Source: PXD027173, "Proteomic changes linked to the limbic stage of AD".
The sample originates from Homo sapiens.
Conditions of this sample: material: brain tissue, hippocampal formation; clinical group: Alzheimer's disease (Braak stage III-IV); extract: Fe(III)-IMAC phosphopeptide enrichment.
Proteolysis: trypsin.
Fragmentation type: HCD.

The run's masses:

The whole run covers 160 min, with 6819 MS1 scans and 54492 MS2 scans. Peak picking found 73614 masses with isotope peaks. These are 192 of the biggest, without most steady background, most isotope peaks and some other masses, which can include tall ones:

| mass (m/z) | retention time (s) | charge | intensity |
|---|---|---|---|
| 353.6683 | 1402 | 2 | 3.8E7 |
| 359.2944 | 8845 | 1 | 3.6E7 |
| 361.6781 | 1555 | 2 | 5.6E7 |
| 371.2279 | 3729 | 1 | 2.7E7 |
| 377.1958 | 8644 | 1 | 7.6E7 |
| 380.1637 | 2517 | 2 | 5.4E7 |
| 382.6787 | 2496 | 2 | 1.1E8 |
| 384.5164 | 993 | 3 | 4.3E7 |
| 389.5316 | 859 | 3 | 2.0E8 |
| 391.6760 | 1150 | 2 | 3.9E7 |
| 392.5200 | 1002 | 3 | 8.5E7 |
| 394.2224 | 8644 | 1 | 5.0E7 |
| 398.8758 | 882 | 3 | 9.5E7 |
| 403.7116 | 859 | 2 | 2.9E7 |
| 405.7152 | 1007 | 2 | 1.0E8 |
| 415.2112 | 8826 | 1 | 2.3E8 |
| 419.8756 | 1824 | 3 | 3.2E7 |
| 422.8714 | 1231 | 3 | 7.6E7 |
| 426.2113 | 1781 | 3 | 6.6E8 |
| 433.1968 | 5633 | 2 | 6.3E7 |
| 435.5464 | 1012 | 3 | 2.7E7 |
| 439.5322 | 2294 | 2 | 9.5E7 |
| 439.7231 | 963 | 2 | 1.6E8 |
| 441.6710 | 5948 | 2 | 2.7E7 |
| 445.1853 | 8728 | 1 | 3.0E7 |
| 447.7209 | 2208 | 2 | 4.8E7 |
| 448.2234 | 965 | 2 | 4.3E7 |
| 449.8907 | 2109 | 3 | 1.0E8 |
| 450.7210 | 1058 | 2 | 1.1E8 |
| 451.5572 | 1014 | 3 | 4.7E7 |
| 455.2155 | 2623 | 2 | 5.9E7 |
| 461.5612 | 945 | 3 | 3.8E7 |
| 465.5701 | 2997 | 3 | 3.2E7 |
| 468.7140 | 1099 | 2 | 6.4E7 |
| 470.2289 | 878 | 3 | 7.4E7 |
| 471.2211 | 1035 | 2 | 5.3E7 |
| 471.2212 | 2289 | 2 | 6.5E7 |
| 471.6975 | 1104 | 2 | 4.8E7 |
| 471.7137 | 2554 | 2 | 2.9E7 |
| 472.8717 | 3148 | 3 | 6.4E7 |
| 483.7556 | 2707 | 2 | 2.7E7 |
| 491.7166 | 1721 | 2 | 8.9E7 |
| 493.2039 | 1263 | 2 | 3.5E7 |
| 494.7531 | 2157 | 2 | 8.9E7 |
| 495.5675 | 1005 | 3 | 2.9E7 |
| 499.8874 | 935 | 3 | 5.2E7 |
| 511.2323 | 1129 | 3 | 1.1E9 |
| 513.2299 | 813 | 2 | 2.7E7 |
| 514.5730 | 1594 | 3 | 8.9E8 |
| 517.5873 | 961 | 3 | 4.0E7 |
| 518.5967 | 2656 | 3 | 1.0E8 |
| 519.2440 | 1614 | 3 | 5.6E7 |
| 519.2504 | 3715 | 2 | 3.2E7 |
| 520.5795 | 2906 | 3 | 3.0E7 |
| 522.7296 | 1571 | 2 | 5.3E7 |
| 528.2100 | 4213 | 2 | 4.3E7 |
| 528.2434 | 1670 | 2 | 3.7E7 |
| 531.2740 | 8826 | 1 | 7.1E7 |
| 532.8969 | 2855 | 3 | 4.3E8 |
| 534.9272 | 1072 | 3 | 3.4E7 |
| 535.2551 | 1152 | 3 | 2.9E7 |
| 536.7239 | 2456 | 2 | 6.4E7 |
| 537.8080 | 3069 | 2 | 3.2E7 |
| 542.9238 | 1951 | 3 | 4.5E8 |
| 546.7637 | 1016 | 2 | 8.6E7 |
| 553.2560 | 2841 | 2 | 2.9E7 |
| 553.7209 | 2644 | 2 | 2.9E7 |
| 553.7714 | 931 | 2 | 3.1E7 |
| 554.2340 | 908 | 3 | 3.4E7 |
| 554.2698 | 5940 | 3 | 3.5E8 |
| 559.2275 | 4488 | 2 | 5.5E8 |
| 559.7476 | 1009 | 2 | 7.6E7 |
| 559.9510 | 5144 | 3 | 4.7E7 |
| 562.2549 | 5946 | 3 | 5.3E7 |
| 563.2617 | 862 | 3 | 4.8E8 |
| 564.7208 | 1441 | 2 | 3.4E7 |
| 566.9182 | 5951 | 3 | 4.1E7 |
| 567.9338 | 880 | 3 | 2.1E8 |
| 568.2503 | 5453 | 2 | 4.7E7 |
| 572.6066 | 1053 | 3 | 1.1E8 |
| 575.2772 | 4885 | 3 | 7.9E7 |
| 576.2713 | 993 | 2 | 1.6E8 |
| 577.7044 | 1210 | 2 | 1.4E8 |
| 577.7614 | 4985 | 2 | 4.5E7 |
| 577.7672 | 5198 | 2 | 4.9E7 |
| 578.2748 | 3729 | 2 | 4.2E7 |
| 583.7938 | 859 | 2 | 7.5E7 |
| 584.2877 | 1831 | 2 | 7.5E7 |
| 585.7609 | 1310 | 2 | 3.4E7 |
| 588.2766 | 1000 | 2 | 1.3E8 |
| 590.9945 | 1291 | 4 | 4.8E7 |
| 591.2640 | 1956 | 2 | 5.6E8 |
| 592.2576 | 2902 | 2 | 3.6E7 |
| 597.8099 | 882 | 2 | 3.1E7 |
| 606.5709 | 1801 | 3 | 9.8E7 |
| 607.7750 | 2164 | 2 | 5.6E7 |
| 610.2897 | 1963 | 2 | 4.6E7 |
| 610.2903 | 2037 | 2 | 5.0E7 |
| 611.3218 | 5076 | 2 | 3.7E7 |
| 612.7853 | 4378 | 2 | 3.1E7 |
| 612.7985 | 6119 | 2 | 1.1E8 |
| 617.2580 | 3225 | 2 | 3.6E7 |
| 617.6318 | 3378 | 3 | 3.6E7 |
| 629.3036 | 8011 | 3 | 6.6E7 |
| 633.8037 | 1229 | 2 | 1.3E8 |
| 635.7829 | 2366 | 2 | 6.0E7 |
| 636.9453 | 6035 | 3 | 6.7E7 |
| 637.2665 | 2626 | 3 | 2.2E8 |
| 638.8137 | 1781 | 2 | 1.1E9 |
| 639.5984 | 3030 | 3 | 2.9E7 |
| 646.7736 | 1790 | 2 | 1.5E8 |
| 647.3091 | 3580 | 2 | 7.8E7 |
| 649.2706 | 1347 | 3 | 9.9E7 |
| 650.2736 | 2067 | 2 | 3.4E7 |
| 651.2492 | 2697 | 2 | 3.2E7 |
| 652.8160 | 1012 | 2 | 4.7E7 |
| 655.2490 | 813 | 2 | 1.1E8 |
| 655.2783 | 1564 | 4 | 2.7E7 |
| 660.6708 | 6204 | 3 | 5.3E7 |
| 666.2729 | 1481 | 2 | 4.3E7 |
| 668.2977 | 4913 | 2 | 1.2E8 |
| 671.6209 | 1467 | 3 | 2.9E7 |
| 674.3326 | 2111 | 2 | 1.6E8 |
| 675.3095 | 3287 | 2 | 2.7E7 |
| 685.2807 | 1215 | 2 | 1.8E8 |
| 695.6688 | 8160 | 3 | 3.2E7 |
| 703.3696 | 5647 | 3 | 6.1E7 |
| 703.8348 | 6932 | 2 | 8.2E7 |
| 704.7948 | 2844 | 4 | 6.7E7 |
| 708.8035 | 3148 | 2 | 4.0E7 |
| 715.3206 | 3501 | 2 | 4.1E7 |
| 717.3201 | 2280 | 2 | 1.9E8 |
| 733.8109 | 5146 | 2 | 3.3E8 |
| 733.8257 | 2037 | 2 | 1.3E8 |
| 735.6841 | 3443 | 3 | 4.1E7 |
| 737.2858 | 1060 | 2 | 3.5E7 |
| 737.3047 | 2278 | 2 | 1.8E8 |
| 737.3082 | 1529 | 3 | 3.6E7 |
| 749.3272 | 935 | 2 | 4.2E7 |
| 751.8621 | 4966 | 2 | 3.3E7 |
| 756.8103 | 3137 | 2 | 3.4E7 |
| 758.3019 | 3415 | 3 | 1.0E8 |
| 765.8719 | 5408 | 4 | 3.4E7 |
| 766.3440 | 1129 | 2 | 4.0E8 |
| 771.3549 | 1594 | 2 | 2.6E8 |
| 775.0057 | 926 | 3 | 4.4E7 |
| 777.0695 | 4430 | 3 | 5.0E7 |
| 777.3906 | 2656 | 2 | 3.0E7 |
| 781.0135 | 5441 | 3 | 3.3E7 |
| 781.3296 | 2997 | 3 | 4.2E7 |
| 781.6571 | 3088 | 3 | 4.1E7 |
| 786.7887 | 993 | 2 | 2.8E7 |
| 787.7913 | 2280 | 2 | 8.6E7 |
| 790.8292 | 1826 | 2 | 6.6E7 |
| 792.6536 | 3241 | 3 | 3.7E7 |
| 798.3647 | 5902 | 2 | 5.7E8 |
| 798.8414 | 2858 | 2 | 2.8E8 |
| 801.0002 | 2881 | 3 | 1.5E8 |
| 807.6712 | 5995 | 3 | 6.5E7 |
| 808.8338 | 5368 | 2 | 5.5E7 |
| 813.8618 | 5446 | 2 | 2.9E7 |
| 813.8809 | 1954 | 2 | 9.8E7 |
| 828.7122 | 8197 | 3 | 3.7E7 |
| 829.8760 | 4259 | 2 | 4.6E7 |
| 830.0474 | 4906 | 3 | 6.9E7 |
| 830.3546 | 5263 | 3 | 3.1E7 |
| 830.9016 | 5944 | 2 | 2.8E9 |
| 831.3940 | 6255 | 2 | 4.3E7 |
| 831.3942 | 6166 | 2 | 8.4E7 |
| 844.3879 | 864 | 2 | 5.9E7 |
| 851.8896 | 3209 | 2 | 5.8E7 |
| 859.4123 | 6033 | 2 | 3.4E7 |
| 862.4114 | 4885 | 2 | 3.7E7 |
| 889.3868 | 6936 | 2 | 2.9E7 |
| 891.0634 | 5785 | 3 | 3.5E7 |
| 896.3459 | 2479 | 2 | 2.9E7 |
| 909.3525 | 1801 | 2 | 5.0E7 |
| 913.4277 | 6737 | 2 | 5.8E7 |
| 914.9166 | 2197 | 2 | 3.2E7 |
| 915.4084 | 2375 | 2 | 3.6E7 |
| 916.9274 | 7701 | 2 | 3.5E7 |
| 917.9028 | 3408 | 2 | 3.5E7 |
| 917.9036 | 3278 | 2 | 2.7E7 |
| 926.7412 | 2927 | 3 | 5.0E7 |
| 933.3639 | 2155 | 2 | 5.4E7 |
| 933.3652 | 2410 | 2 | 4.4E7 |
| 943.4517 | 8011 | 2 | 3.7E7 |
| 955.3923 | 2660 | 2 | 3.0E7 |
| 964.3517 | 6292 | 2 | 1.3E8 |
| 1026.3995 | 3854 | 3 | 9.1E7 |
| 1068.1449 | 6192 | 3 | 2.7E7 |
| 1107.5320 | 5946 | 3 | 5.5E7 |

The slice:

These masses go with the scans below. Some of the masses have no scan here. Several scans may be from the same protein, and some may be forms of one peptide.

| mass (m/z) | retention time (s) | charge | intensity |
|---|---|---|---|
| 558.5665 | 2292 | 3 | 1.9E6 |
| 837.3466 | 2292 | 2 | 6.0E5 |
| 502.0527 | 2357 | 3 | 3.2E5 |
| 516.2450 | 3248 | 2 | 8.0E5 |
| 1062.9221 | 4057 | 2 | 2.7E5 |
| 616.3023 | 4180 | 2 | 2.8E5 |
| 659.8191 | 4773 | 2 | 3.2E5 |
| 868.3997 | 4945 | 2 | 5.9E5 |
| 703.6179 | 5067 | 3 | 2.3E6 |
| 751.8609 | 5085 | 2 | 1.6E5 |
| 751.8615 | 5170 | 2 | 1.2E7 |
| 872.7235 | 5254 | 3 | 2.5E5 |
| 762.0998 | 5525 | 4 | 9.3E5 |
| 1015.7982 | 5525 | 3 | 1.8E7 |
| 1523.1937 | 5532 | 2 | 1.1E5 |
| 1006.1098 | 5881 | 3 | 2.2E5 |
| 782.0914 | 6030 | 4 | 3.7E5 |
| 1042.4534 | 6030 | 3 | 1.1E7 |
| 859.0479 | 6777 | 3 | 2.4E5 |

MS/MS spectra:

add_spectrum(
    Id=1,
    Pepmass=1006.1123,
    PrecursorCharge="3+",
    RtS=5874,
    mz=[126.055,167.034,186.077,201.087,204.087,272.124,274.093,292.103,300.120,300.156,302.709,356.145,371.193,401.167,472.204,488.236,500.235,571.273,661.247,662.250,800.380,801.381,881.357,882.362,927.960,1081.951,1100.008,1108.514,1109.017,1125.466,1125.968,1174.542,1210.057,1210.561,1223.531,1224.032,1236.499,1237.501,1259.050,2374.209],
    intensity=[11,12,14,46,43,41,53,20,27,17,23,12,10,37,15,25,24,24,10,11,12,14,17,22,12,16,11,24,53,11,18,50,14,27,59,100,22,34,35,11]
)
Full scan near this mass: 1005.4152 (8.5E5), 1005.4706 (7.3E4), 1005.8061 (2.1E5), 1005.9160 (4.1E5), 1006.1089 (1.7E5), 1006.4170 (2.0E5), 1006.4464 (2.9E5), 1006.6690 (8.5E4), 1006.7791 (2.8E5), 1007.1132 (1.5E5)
Peak identities: y4 (488.236) | y18^2 (1081.951) | y19^2 (1125.466) | y21^2 (1223.531) | y22^2 (1259.050) | b2 (201.087) | b3 (272.124) | b4 (401.167) | b5 (500.235) | b6 (571.273) | y21-H3PO4^2 (1174.542) | y22-H3PO4^2 (1210.057) | internal AEV (300.156) | internal AEVA (371.193) | y19^2 M+1 (1125.968) | y22-H3PO4^2 M+1 (1210.561) | y21^2 M+1 (1224.032)
Sequence: AEAEVAPVSPEVTQEVVEEHC(+57.02)AS(+79.97)PEDK (85%)
From: Microtubule-associated protein 1B (MAP1B, P46821)

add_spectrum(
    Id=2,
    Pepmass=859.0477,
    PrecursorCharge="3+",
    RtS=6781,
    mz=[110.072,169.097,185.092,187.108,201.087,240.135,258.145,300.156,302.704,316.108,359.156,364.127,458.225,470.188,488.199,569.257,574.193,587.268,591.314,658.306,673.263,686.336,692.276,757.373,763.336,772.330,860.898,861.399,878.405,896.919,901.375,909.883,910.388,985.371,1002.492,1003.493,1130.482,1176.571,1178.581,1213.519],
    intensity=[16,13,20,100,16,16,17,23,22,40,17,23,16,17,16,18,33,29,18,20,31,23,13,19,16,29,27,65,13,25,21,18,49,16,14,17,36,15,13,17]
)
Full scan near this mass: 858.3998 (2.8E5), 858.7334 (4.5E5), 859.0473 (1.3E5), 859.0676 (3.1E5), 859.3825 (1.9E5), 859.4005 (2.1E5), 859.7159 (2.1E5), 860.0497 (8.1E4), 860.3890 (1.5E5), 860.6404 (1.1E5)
Peak identities: y2 (316.108) | y4 (574.193) | y5 (673.263) | y6 (772.330) | y7 (901.375) | y9 (1130.482) | y15^2 (909.883) | b2 (187.108) | b3 (258.145) | b5 (458.225) | b6 (587.268) | b7 (686.336) | b8 (757.373) | y15-H3PO4^2 (860.898) | b2-H2O (169.097) | b3-H2O (240.135) | b6-H2O (569.257) | internal AE (201.087) | internal AEV (300.156) | internal TQE (359.156) | internal PVS(+79.97) (364.127) | imm. H (110.072)
Sequence: VSAEAEVAPVS(+79.97)PEVTQEVVEEHC(+57.02) (99%)
From: Microtubule-associated protein 1B (MAP1B, P46821)

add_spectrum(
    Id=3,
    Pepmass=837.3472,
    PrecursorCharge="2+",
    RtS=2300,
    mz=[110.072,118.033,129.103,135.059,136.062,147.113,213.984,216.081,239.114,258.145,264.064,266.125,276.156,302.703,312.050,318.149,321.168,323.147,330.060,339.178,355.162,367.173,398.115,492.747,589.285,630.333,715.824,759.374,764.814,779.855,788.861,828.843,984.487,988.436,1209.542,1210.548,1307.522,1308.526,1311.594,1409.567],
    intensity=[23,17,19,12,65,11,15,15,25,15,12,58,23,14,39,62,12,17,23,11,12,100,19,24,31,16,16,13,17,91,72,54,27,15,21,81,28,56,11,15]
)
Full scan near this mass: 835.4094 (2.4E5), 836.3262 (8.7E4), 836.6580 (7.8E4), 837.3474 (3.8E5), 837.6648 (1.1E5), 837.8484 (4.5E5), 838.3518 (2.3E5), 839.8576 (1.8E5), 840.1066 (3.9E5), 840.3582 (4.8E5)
Peak identities: y1 (147.113) | y2 (276.156) | y5 (589.285) | y10 (1307.522) | b3 (266.125) | b4 (367.173) | y1-H2O (129.103) | y2-H2O (258.145) | y10-H3PO4 (1209.542) | a4 (339.178) | imm. H (110.072)
Sequence: AGHTPYYQS(+79.97)PTDEK (80%)
From: Microtubule-associated protein 1B (MAP1B, P46821), if the peptide is right

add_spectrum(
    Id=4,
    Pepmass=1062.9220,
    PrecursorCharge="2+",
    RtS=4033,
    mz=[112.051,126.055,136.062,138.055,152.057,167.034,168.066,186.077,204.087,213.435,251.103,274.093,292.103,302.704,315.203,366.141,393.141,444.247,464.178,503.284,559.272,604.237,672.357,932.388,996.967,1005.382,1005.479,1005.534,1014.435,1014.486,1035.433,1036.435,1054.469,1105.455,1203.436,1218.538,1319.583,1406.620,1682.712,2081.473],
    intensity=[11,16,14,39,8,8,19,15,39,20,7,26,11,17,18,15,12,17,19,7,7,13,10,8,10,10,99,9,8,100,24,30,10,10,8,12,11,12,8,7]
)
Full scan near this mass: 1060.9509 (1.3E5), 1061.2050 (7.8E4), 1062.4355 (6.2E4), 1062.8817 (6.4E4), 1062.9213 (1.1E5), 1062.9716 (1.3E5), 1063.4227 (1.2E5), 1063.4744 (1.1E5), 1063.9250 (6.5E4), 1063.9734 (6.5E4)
Peak identities: y9 (1035.433) | b3 (393.141) | b4 (464.178) | b6-H2O (604.237) | a2 (251.103) | y9 M+1 (1036.435)
Sequence: DYNASASTIS(+79.97)PPSSM(+15.99)EEDK (45%) or DYNAS(+79.97)ASTISPPSSM(+15.99)EEDK (5%)
Too few site-determining ions to place the modification firmly.
From: Microtubule-associated protein 1B (MAP1B, P46821), if the peptide is right

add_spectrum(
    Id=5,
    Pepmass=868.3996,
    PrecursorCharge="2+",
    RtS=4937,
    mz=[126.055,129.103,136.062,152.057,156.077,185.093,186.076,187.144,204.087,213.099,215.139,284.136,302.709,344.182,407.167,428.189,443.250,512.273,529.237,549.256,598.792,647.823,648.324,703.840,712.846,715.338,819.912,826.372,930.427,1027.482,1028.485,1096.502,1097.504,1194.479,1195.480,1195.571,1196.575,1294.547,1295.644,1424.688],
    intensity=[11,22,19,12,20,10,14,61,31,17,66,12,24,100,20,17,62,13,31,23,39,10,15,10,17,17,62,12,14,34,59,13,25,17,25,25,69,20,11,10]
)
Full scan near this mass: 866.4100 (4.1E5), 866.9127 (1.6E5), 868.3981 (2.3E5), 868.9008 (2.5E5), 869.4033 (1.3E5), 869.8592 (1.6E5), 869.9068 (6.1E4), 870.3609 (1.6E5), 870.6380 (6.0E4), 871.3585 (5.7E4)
Peak identities: y1 (156.077) | y2 (213.099) | y3 (284.136) | y5 (428.189) | y6 (529.237) | y8 (715.338) | y10 (930.427) | y11 (1027.482) | y12 (1194.479) | b2 (215.139) | b3 (344.182) | b4 (443.250) | y9-NH3 (826.372) | y12-H3PO4 (1096.502) | y13-H3PO4 (1195.571) | y14-H3PO4^2 (647.823) | a2 (187.144) | internal PS (185.093) | y14-H3PO4^2 M+1 (648.324) | y12 M+1 (1195.480)
Sequence: TLEVVS(+79.97)PSQSVTGSAGH (99%)
From: Microtubule-associated protein 1B (MAP1B, P46821)

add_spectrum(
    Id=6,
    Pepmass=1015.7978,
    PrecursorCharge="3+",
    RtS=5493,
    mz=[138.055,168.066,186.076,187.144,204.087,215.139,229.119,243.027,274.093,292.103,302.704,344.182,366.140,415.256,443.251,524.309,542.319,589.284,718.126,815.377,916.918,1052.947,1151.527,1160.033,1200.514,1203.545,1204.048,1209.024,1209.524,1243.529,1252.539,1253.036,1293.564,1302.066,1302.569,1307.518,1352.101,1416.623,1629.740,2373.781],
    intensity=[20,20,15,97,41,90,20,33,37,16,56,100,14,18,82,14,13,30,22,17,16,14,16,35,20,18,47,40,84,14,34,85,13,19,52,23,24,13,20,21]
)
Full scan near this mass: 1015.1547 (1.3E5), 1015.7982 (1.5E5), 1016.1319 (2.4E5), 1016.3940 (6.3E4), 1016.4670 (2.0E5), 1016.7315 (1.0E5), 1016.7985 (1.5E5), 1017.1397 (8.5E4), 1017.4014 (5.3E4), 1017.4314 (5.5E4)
Against scan 5, the neutral mass is about 1309.59 Da heavier. The peaks in common include scan 5's b2, b3 and b4.
Peak identities: y5 (589.284) | y10 (1307.518) | y19^2 (1052.947) | y22^2 (1209.024) | y23^2 (1252.539) | y24^2 (1302.066) | b2 (215.139) | b3 (344.182) | b4 (443.251) | b5 (542.319) | y22-H3PO4^2 (1160.033) | y22-NH3^2 (1200.514) | y23-H3PO4^2 (1203.545) | y23-H2O^2 (1243.529) | y24-NH3^2 (1293.564) | b5-H2O (524.309) | a2 (187.144) | a4 (415.256) | internal EV (229.119) | y23-H3PO4^2 M+1 (1204.048) | y22^2 M+1 (1209.524) | y23^2 M+1 (1253.036) | y24^2 M+1 (1302.569)
Sequence: TLEVVSPSQSVTGSAGHTPYYQS(+79.97)PTDEK (90%)
From: Microtubule-associated protein 1B (MAP1B, P46821)

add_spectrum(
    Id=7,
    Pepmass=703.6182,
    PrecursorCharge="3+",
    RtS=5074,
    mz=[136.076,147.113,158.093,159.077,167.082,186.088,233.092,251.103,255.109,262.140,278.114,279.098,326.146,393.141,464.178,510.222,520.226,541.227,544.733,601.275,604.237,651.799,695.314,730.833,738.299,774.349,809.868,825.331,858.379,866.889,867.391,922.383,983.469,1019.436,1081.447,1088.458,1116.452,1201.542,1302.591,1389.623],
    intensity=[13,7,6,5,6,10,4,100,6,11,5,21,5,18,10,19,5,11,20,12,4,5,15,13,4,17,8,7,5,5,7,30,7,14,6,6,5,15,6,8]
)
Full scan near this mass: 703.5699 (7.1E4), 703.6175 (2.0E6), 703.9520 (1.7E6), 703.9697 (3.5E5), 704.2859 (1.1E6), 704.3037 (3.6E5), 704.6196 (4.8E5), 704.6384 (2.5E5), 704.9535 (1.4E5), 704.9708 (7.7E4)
Peak identities: y1 (147.113) | y2 (262.140) | y4 (520.226) | y6 (738.299) | y7 (825.331) | y8 (922.383) | y9 (1019.436) | y9^2 (510.222) | b2 (279.098) | b3 (393.141) | b4 (464.178) | y10-H3PO4 (1088.458) | y10-H3PO4^2 (544.733) | y11-H3PO4 (1201.542) | y11-H3PO4^2 (601.275) | y12-H3PO4 (1302.591) | y12-H3PO4^2 (651.799) | y13-H3PO4 (1389.623) | y13-H3PO4^2 (695.314) | y14-H3PO4^2 (730.833) | y15-H3PO4^2 (774.349) | y16-H3PO4^2 (809.868) | y17-H3PO4^2 (866.889) | b6-H2O (604.237) | a2 (251.103) | internal NA-CO (158.093) | internal AS (159.077) | internal NA (186.088) | internal YN (278.114) | imm. Y (136.076) | y17-H3PO4^2 M+1 (867.391)
Sequence: DYNASASTIS(+79.97)PPSSMEEDK (99%)
From: Microtubule-associated protein 1B (MAP1B, P46821)

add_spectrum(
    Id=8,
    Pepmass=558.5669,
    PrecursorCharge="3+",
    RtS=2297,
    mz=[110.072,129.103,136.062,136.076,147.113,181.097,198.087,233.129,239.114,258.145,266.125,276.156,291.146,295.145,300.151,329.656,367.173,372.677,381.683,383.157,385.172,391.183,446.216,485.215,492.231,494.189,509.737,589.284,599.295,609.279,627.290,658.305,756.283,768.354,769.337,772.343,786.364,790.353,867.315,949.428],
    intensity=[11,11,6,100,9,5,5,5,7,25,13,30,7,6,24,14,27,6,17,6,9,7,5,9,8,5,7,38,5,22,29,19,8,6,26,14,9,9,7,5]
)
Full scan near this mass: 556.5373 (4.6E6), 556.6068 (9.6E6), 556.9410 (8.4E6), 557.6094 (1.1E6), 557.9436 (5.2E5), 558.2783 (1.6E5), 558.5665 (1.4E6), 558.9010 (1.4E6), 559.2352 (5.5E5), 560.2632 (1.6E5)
Peak identities: y1 (147.113) | y2 (276.156) | y3 (391.183) | y4 (492.231) | y5 (589.284) | y5^2 (295.145) | y6 (756.283) | b3 (266.125) | b4 (367.173) | b6 (627.290) | b7 (790.353) | y1-H2O (129.103) | y2-H2O (258.145) | y6-H3PO4 (658.305) | y6-H3PO4^2 (329.656) | y7-H3PO4 (786.364) | y7-NH3 (867.315) | y8-H3PO4 (949.428) | b5-H2O (446.216) | b6-H2O (609.279) | b7-H2O (772.343) | a6 (599.295) | internal HT (239.114) | imm. H (110.072) | imm. Y (136.076)
Sequence: AGHTPYYQS(+79.97)PTDEK (99%)
From: Microtubule-associated protein 1B (MAP1B, P46821)

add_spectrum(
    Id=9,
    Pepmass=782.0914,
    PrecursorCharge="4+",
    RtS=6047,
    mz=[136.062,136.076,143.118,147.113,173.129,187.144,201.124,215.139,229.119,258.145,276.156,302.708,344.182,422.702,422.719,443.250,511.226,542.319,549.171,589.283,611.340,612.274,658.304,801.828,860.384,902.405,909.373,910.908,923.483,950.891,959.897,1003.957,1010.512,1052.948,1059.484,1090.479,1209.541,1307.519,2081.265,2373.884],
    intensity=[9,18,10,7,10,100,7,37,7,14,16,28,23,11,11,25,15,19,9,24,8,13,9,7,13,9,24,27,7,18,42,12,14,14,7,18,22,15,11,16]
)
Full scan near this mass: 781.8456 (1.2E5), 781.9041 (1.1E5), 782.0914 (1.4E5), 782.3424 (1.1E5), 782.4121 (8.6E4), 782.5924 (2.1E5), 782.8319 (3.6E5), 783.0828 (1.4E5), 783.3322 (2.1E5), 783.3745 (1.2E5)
Against scan 6, this peptide measures about 79.96 Da heavier. Recurring here: scan 6's b2, b3, b4, b5, y5, y10 and y19^2.
Peak identities: y1 (147.113) | y2 (276.156) | y5 (589.283) | y10 (1307.519) | y13^2 (801.828) | y16^2 (909.373) | y17^2 (959.897) | y19^2 (1052.948) | b2 (215.139) | b3 (344.182) | b4 (443.250) | b5 (542.319) | y2-H2O (258.145) | y6-H3PO4 (658.304) | y10-H3PO4 (1209.541) | y16-H3PO4^2 (860.384) | y17-H3PO4^2 (910.908) | y17-H2O^2 (950.891) | y19-H3PO4^2 (1003.957) | b6-H3PO4 (611.340) | b9-H3PO4 (923.483) | b10-H3PO4 (1010.512) | b10-H2O (1090.479) | a2 (187.144) | internal VT-CO (173.129) | internal VT (201.124) | internal EV (229.119) | imm. Y (136.076)
Sequence: TLEVVS(+79.97)PSQSVTGSAGHTPYYQS(+79.97)PTDEK (90%) or TLEVVSPS(+79.97)QSVTGSAGHTPYYQS(+79.97)PTDEK (10%)
Too few site-determining ions to place the modification firmly.
From: Microtubule-associated protein 1B (MAP1B, P46821)

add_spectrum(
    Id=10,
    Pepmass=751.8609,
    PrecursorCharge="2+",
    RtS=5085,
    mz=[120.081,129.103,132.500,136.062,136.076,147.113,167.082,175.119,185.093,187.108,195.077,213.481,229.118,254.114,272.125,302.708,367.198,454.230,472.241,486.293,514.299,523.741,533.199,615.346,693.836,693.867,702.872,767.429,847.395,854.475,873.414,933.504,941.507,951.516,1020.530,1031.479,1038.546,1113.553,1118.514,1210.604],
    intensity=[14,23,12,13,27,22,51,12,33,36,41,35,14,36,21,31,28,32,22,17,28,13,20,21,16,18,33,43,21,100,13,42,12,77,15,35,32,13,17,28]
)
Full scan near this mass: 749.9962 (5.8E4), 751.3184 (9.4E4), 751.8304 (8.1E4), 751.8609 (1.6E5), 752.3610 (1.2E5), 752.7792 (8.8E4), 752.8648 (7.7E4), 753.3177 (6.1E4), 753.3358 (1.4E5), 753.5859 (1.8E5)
Peak identities: y1 (147.113) | y4 (486.293) | y7 (767.429) | y9 (1031.479) | y10 (1118.514) | b2 (185.093) | b3 (272.125) | b5 (472.241) | y1-H2O (129.103) | y9-H3PO4 (933.504) | y10-H3PO4 (1020.530) | b2-H2O (167.082) | b3-H2O (254.114) | b4-H2O (367.198) | b5-H2O (454.230) | p-H3PO4^2 (702.872)
Sequence: SPSLSPS(+79.97)PPSPLEK (75%) or SPSLSPSPPS(+79.97)PLEK (15%) or SPSLS(+79.97)PSPPSPLEK (10%)
Too few site-determining ions to place the modification firmly.
From: Microtubule-associated protein 1B (MAP1B, P46821)

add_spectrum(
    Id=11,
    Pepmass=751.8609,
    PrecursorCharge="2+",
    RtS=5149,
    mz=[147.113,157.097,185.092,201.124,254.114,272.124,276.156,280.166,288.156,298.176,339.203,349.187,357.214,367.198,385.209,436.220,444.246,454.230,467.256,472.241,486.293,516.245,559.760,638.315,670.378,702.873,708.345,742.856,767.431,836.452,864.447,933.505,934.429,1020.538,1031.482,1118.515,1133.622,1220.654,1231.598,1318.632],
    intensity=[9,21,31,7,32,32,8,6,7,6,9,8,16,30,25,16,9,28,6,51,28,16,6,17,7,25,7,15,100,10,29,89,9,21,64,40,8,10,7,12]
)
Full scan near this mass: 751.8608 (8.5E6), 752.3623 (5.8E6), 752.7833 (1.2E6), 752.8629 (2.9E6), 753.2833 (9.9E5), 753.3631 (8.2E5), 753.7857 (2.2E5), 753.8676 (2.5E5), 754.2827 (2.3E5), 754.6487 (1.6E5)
Peak identities: y1 (147.113) | y2 (276.156) | y4 (486.293) | y6 (670.378) | y7 (767.431) | y8 (934.429) | y9 (1031.482) | y9^2 (516.245) | y10 (1118.515) | y10^2 (559.760) | y11 (1231.598) | y12 (1318.632) | y13^2 (708.345) | b2 (185.092) | b3 (272.124) | b4 (385.209) | b5 (472.241) | y8-H3PO4 (836.452) | y9-H3PO4 (933.505) | y9-H3PO4^2 (467.256) | y10-H3PO4 (1020.538) | y11-H3PO4 (1133.622) | y12-H3PO4 (1220.654) | b3-H2O (254.114) | b4-H2O (367.198) | b5-H2O (454.230) | b7-H3PO4 (638.315) | a2 (157.097) | a4 (357.214) | a5 (444.246) | p-H3PO4^2 (702.873) | p-H2O^2 (742.856) | internal SL (201.124) | internal PSL-H2O (280.166) | internal SLS (288.156) | internal PSL (298.176)
Sequence: SPSLSPS(+79.97)PPSPLEK (99%)
From: Microtubule-associated protein 1B (MAP1B, P46821)

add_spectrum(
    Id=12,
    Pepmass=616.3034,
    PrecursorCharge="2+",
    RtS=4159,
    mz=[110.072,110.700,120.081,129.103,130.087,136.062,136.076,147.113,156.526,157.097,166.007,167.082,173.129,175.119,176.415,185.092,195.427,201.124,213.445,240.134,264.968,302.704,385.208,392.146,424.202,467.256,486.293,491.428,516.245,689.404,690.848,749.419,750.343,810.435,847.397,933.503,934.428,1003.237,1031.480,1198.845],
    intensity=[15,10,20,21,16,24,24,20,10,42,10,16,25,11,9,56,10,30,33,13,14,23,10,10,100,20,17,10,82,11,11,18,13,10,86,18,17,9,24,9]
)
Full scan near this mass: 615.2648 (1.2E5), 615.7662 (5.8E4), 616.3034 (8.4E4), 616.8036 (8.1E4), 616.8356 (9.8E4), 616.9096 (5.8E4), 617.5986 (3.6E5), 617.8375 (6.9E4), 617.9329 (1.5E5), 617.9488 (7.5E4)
Against scan 11, the neutral mass is about 271.12 Da lighter. Shared peaks include scan 11's y1, y4, y8, y9 and y9^2. Moved by the same mass, divided by the ion's charge: that scan's b5 to 201.124 (b2 here), y10 to 847.397 (y7 here), y10^2 to 424.202 (y7^2 here).
Peak identities: y1 (147.113) | y4 (486.293) | y6 (750.343) | y7 (847.397) | y7^2 (424.202) | y8 (934.428) | y9 (1031.480) | y9^2 (516.245) | b2 (201.124) | b4 (385.208) | y1-H2O (129.103) | y1-NH3 (130.087) | y7-H3PO4 (749.419) | y9-H3PO4 (933.503) | y9-H3PO4^2 (467.256) | a2 (173.129) | internal SP-CO (157.097) | internal SP-H2O (167.082) | internal SP (185.092)
Sequence: LSPSPPS(+79.97)PLEK (99%)
From: Microtubule-associated protein 1B (MAP1B, P46821)

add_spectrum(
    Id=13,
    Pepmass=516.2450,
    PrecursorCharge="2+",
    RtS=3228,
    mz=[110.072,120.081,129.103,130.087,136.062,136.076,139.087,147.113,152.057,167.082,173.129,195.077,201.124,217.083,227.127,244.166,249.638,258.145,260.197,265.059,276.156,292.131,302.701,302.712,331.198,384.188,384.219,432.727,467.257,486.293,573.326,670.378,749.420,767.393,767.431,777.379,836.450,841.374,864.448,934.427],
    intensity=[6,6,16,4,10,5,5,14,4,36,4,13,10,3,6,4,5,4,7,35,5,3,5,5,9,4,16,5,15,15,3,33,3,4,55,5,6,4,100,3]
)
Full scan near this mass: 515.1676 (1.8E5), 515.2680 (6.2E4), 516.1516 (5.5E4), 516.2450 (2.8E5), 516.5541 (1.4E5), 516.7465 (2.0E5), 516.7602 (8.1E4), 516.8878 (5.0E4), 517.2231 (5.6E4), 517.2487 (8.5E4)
Relative to scan 12, this peptide measures about 200.12 Da lighter. Shared peaks include scan 12's y1, y4 and y8.
Peak identities: y1 (147.113) | y2 (276.156) | y4 (486.293) | y5 (573.326) | y6 (670.378) | y7 (767.431) | y7^2 (384.219) | y8 (934.427) | b2 (265.059) | y1-H2O (129.103) | y1-NH3 (130.087) | y2-H2O (258.145) | y7-H2O (749.420) | y8-H3PO4 (836.450) | b2-H3PO4 (167.082) | p-H3PO4^2 (467.257)
Sequence: PS(+79.97)PPSPLEK (99%)
From: Microtubule-associated protein 1B (MAP1B, P46821)

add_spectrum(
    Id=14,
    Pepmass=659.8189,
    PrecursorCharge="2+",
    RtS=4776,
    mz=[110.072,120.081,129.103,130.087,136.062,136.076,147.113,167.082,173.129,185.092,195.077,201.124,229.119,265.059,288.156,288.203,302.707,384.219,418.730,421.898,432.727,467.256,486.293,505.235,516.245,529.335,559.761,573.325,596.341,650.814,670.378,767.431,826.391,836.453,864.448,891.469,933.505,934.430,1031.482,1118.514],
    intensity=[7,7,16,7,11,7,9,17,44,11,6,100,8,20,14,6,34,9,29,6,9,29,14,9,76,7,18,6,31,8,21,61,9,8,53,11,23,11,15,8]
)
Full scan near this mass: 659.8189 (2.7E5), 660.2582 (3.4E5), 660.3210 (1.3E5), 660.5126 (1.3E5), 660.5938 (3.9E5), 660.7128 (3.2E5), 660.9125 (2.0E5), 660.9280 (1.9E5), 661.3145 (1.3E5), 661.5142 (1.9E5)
Compared with scan 12, this peptide measures about 87.03 Da heavier. Recurring here: scan 12's y1, y4, y8, y9 and y9^2. Moved by the same mass: that scan's b2 to 288.156 (b3 here).
Peak identities: y1 (147.113) | y4 (486.293) | y5 (573.325) | y6 (670.378) | y7 (767.431) | y7^2 (384.219) | y8 (934.430) | y9 (1031.482) | y9^2 (516.245) | y10 (1118.514) | y10^2 (559.761) | b2 (201.124) | b3 (288.156) | y1-H2O (129.103) | y1-NH3 (130.087) | y8-H3PO4 (836.453) | y8-H3PO4^2 (418.730) | y9-H3PO4 (933.505) | y9-H3PO4^2 (467.256) | a2 (173.129) | p-H2O^2 (650.814) | internal SP-H2O (167.082) | internal SP (185.092) | internal PS(+79.97) (265.059)
Sequence: SLSPS(+79.97)PPSPLEK (99%)
From: Microtubule-associated protein 1B (MAP1B, P46821)

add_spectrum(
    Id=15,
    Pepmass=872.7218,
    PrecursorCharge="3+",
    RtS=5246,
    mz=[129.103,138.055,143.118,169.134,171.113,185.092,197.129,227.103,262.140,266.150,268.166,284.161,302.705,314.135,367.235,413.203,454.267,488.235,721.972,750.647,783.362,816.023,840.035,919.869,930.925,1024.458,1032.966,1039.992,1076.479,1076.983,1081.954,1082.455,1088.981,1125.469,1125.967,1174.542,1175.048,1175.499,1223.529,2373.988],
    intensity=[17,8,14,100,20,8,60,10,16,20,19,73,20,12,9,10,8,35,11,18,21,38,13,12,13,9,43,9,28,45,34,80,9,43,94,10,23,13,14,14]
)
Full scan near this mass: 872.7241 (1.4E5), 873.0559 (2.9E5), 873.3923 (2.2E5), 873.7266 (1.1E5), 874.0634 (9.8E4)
Compared with scan 1, this peptide measures about 400.17 Da lighter. Recurring here: that scan's y4, y18^2, y19^2 and y21^2.
Peak identities: y2 (262.140) | y4 (488.235) | y18^2 (1081.954) | y19^2 (1125.469) | y21^2 (1223.529) | y21^3 (816.023) | b2 (171.113) | b3 (268.166) | b4 (367.235) | b5 (454.267) | y1-H2O (129.103) | y18-H3PO4^2 (1032.966) | y19-H3PO4^2 (1076.479) | y21-H3PO4^2 (1174.542) | a2 (143.118) | internal PVS-H2O (266.150) | internal PVS (284.161) | internal SPE (314.135) | internal VSPE (413.203) | y19-H3PO4^2 M+1 (1076.983) | y18^2 M+1 (1082.455) | y19^2 M+1 (1125.967) | y21-H3PO4^2 M+1 (1175.048)
Sequence: VAPVSPEVTQEVVEEHC(+57.02)AS(+79.97)PEDK (90%)
From: Microtubule-associated protein 1B (MAP1B, P46821)

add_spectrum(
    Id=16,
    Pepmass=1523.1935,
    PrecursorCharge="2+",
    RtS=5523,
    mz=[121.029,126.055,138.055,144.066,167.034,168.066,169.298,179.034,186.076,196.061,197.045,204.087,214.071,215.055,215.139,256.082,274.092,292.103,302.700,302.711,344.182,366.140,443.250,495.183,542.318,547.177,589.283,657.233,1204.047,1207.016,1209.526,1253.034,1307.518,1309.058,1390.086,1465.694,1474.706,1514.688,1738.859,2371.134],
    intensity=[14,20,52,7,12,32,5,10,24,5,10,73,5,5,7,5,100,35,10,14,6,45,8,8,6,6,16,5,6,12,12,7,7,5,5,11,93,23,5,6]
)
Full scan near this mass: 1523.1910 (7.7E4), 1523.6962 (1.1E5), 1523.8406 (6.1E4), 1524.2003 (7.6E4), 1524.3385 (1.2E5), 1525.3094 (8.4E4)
Same neutral mass as scan 6, in a different charge state and at about the same time. Shared peaks include that scan's b2, b3, b4, b5, y5 and y10.
Peak identities: y5 (589.283) | y10 (1307.518) | b2 (215.139) | b3 (344.182) | b4 (443.250) | b5 (542.318) | b18 (1738.859) | p-NH3^2 (1514.688)
Sequence: TLEVVSPSQSVTGSAGHTPYYQS(+79.97)PTDEK (60%)
From: Microtubule-associated protein 1B (MAP1B, P46821), if the peptide is right

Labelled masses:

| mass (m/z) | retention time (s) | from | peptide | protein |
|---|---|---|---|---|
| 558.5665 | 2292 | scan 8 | AGHTPYYQS(+79.97)PTDEK | MAP1B |
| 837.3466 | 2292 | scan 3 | AGHTPYYQS(+79.97)PTDEK (uncertain) | MAP1B, if the peptide is right |
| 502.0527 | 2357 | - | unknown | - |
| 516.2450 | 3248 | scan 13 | PS(+79.97)PPSPLEK | MAP1B |
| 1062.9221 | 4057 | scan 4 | DYNASASTIS(+79.97)PPSSM(+15.99)EEDK (only a guess) | MAP1B, if the peptide is right |
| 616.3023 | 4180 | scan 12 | LSPSPPS(+79.97)PLEK | MAP1B |
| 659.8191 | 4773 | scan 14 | SLSPS(+79.97)PPSPLEK | MAP1B |
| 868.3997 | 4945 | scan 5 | TLEVVS(+79.97)PSQSVTGSAGH | MAP1B |
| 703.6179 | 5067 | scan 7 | DYNASASTIS(+79.97)PPSSMEEDK | MAP1B |
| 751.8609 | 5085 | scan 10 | SPSLSPS(+79.97)PPSPLEK (site uncertain) | MAP1B |
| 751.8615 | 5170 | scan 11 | SPSLSPS(+79.97)PPSPLEK | MAP1B |
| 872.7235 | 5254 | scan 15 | VAPVSPEVTQEVVEEHC(+57.02)AS(+79.97)PEDK | MAP1B |
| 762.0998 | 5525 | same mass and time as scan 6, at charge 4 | TLEVVSPSQSVTGSAGHTPYYQS(+79.97)PTDEK | MAP1B |
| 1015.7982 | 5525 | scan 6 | TLEVVSPSQSVTGSAGHTPYYQS(+79.97)PTDEK | MAP1B |
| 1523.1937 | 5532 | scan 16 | TLEVVSPSQSVTGSAGHTPYYQS(+79.97)PTDEK (uncertain) | MAP1B, if the peptide is right |
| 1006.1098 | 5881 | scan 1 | AEAEVAPVSPEVTQEVVEEHC(+57.02)AS(+79.97)PEDK | MAP1B |
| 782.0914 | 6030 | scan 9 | TLEVVS(+79.97)PSQSVTGSAGHTPYYQS(+79.97)PTDEK (site uncertain) | MAP1B |
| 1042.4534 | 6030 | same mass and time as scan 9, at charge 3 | TLEVVS(+79.97)PSQSVTGSAGHTPYYQS(+79.97)PTDEK (site uncertain) | MAP1B |
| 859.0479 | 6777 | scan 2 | VSAEAEVAPVS(+79.97)PEVTQEVVEEHC(+57.02) | MAP1B |

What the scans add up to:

- Scans 1, 2, 5, 6, 7, 8, 9, 10, 11, 12, 13, 14 and 15: 11 peptides of Microtubule-associated protein 1B (MAP1B, P46821). These scans cover residues 1199-1217, 1256-1269 and 1288-1344 of its 2468 residues. Scans 3, 4 and 16 may belong here too.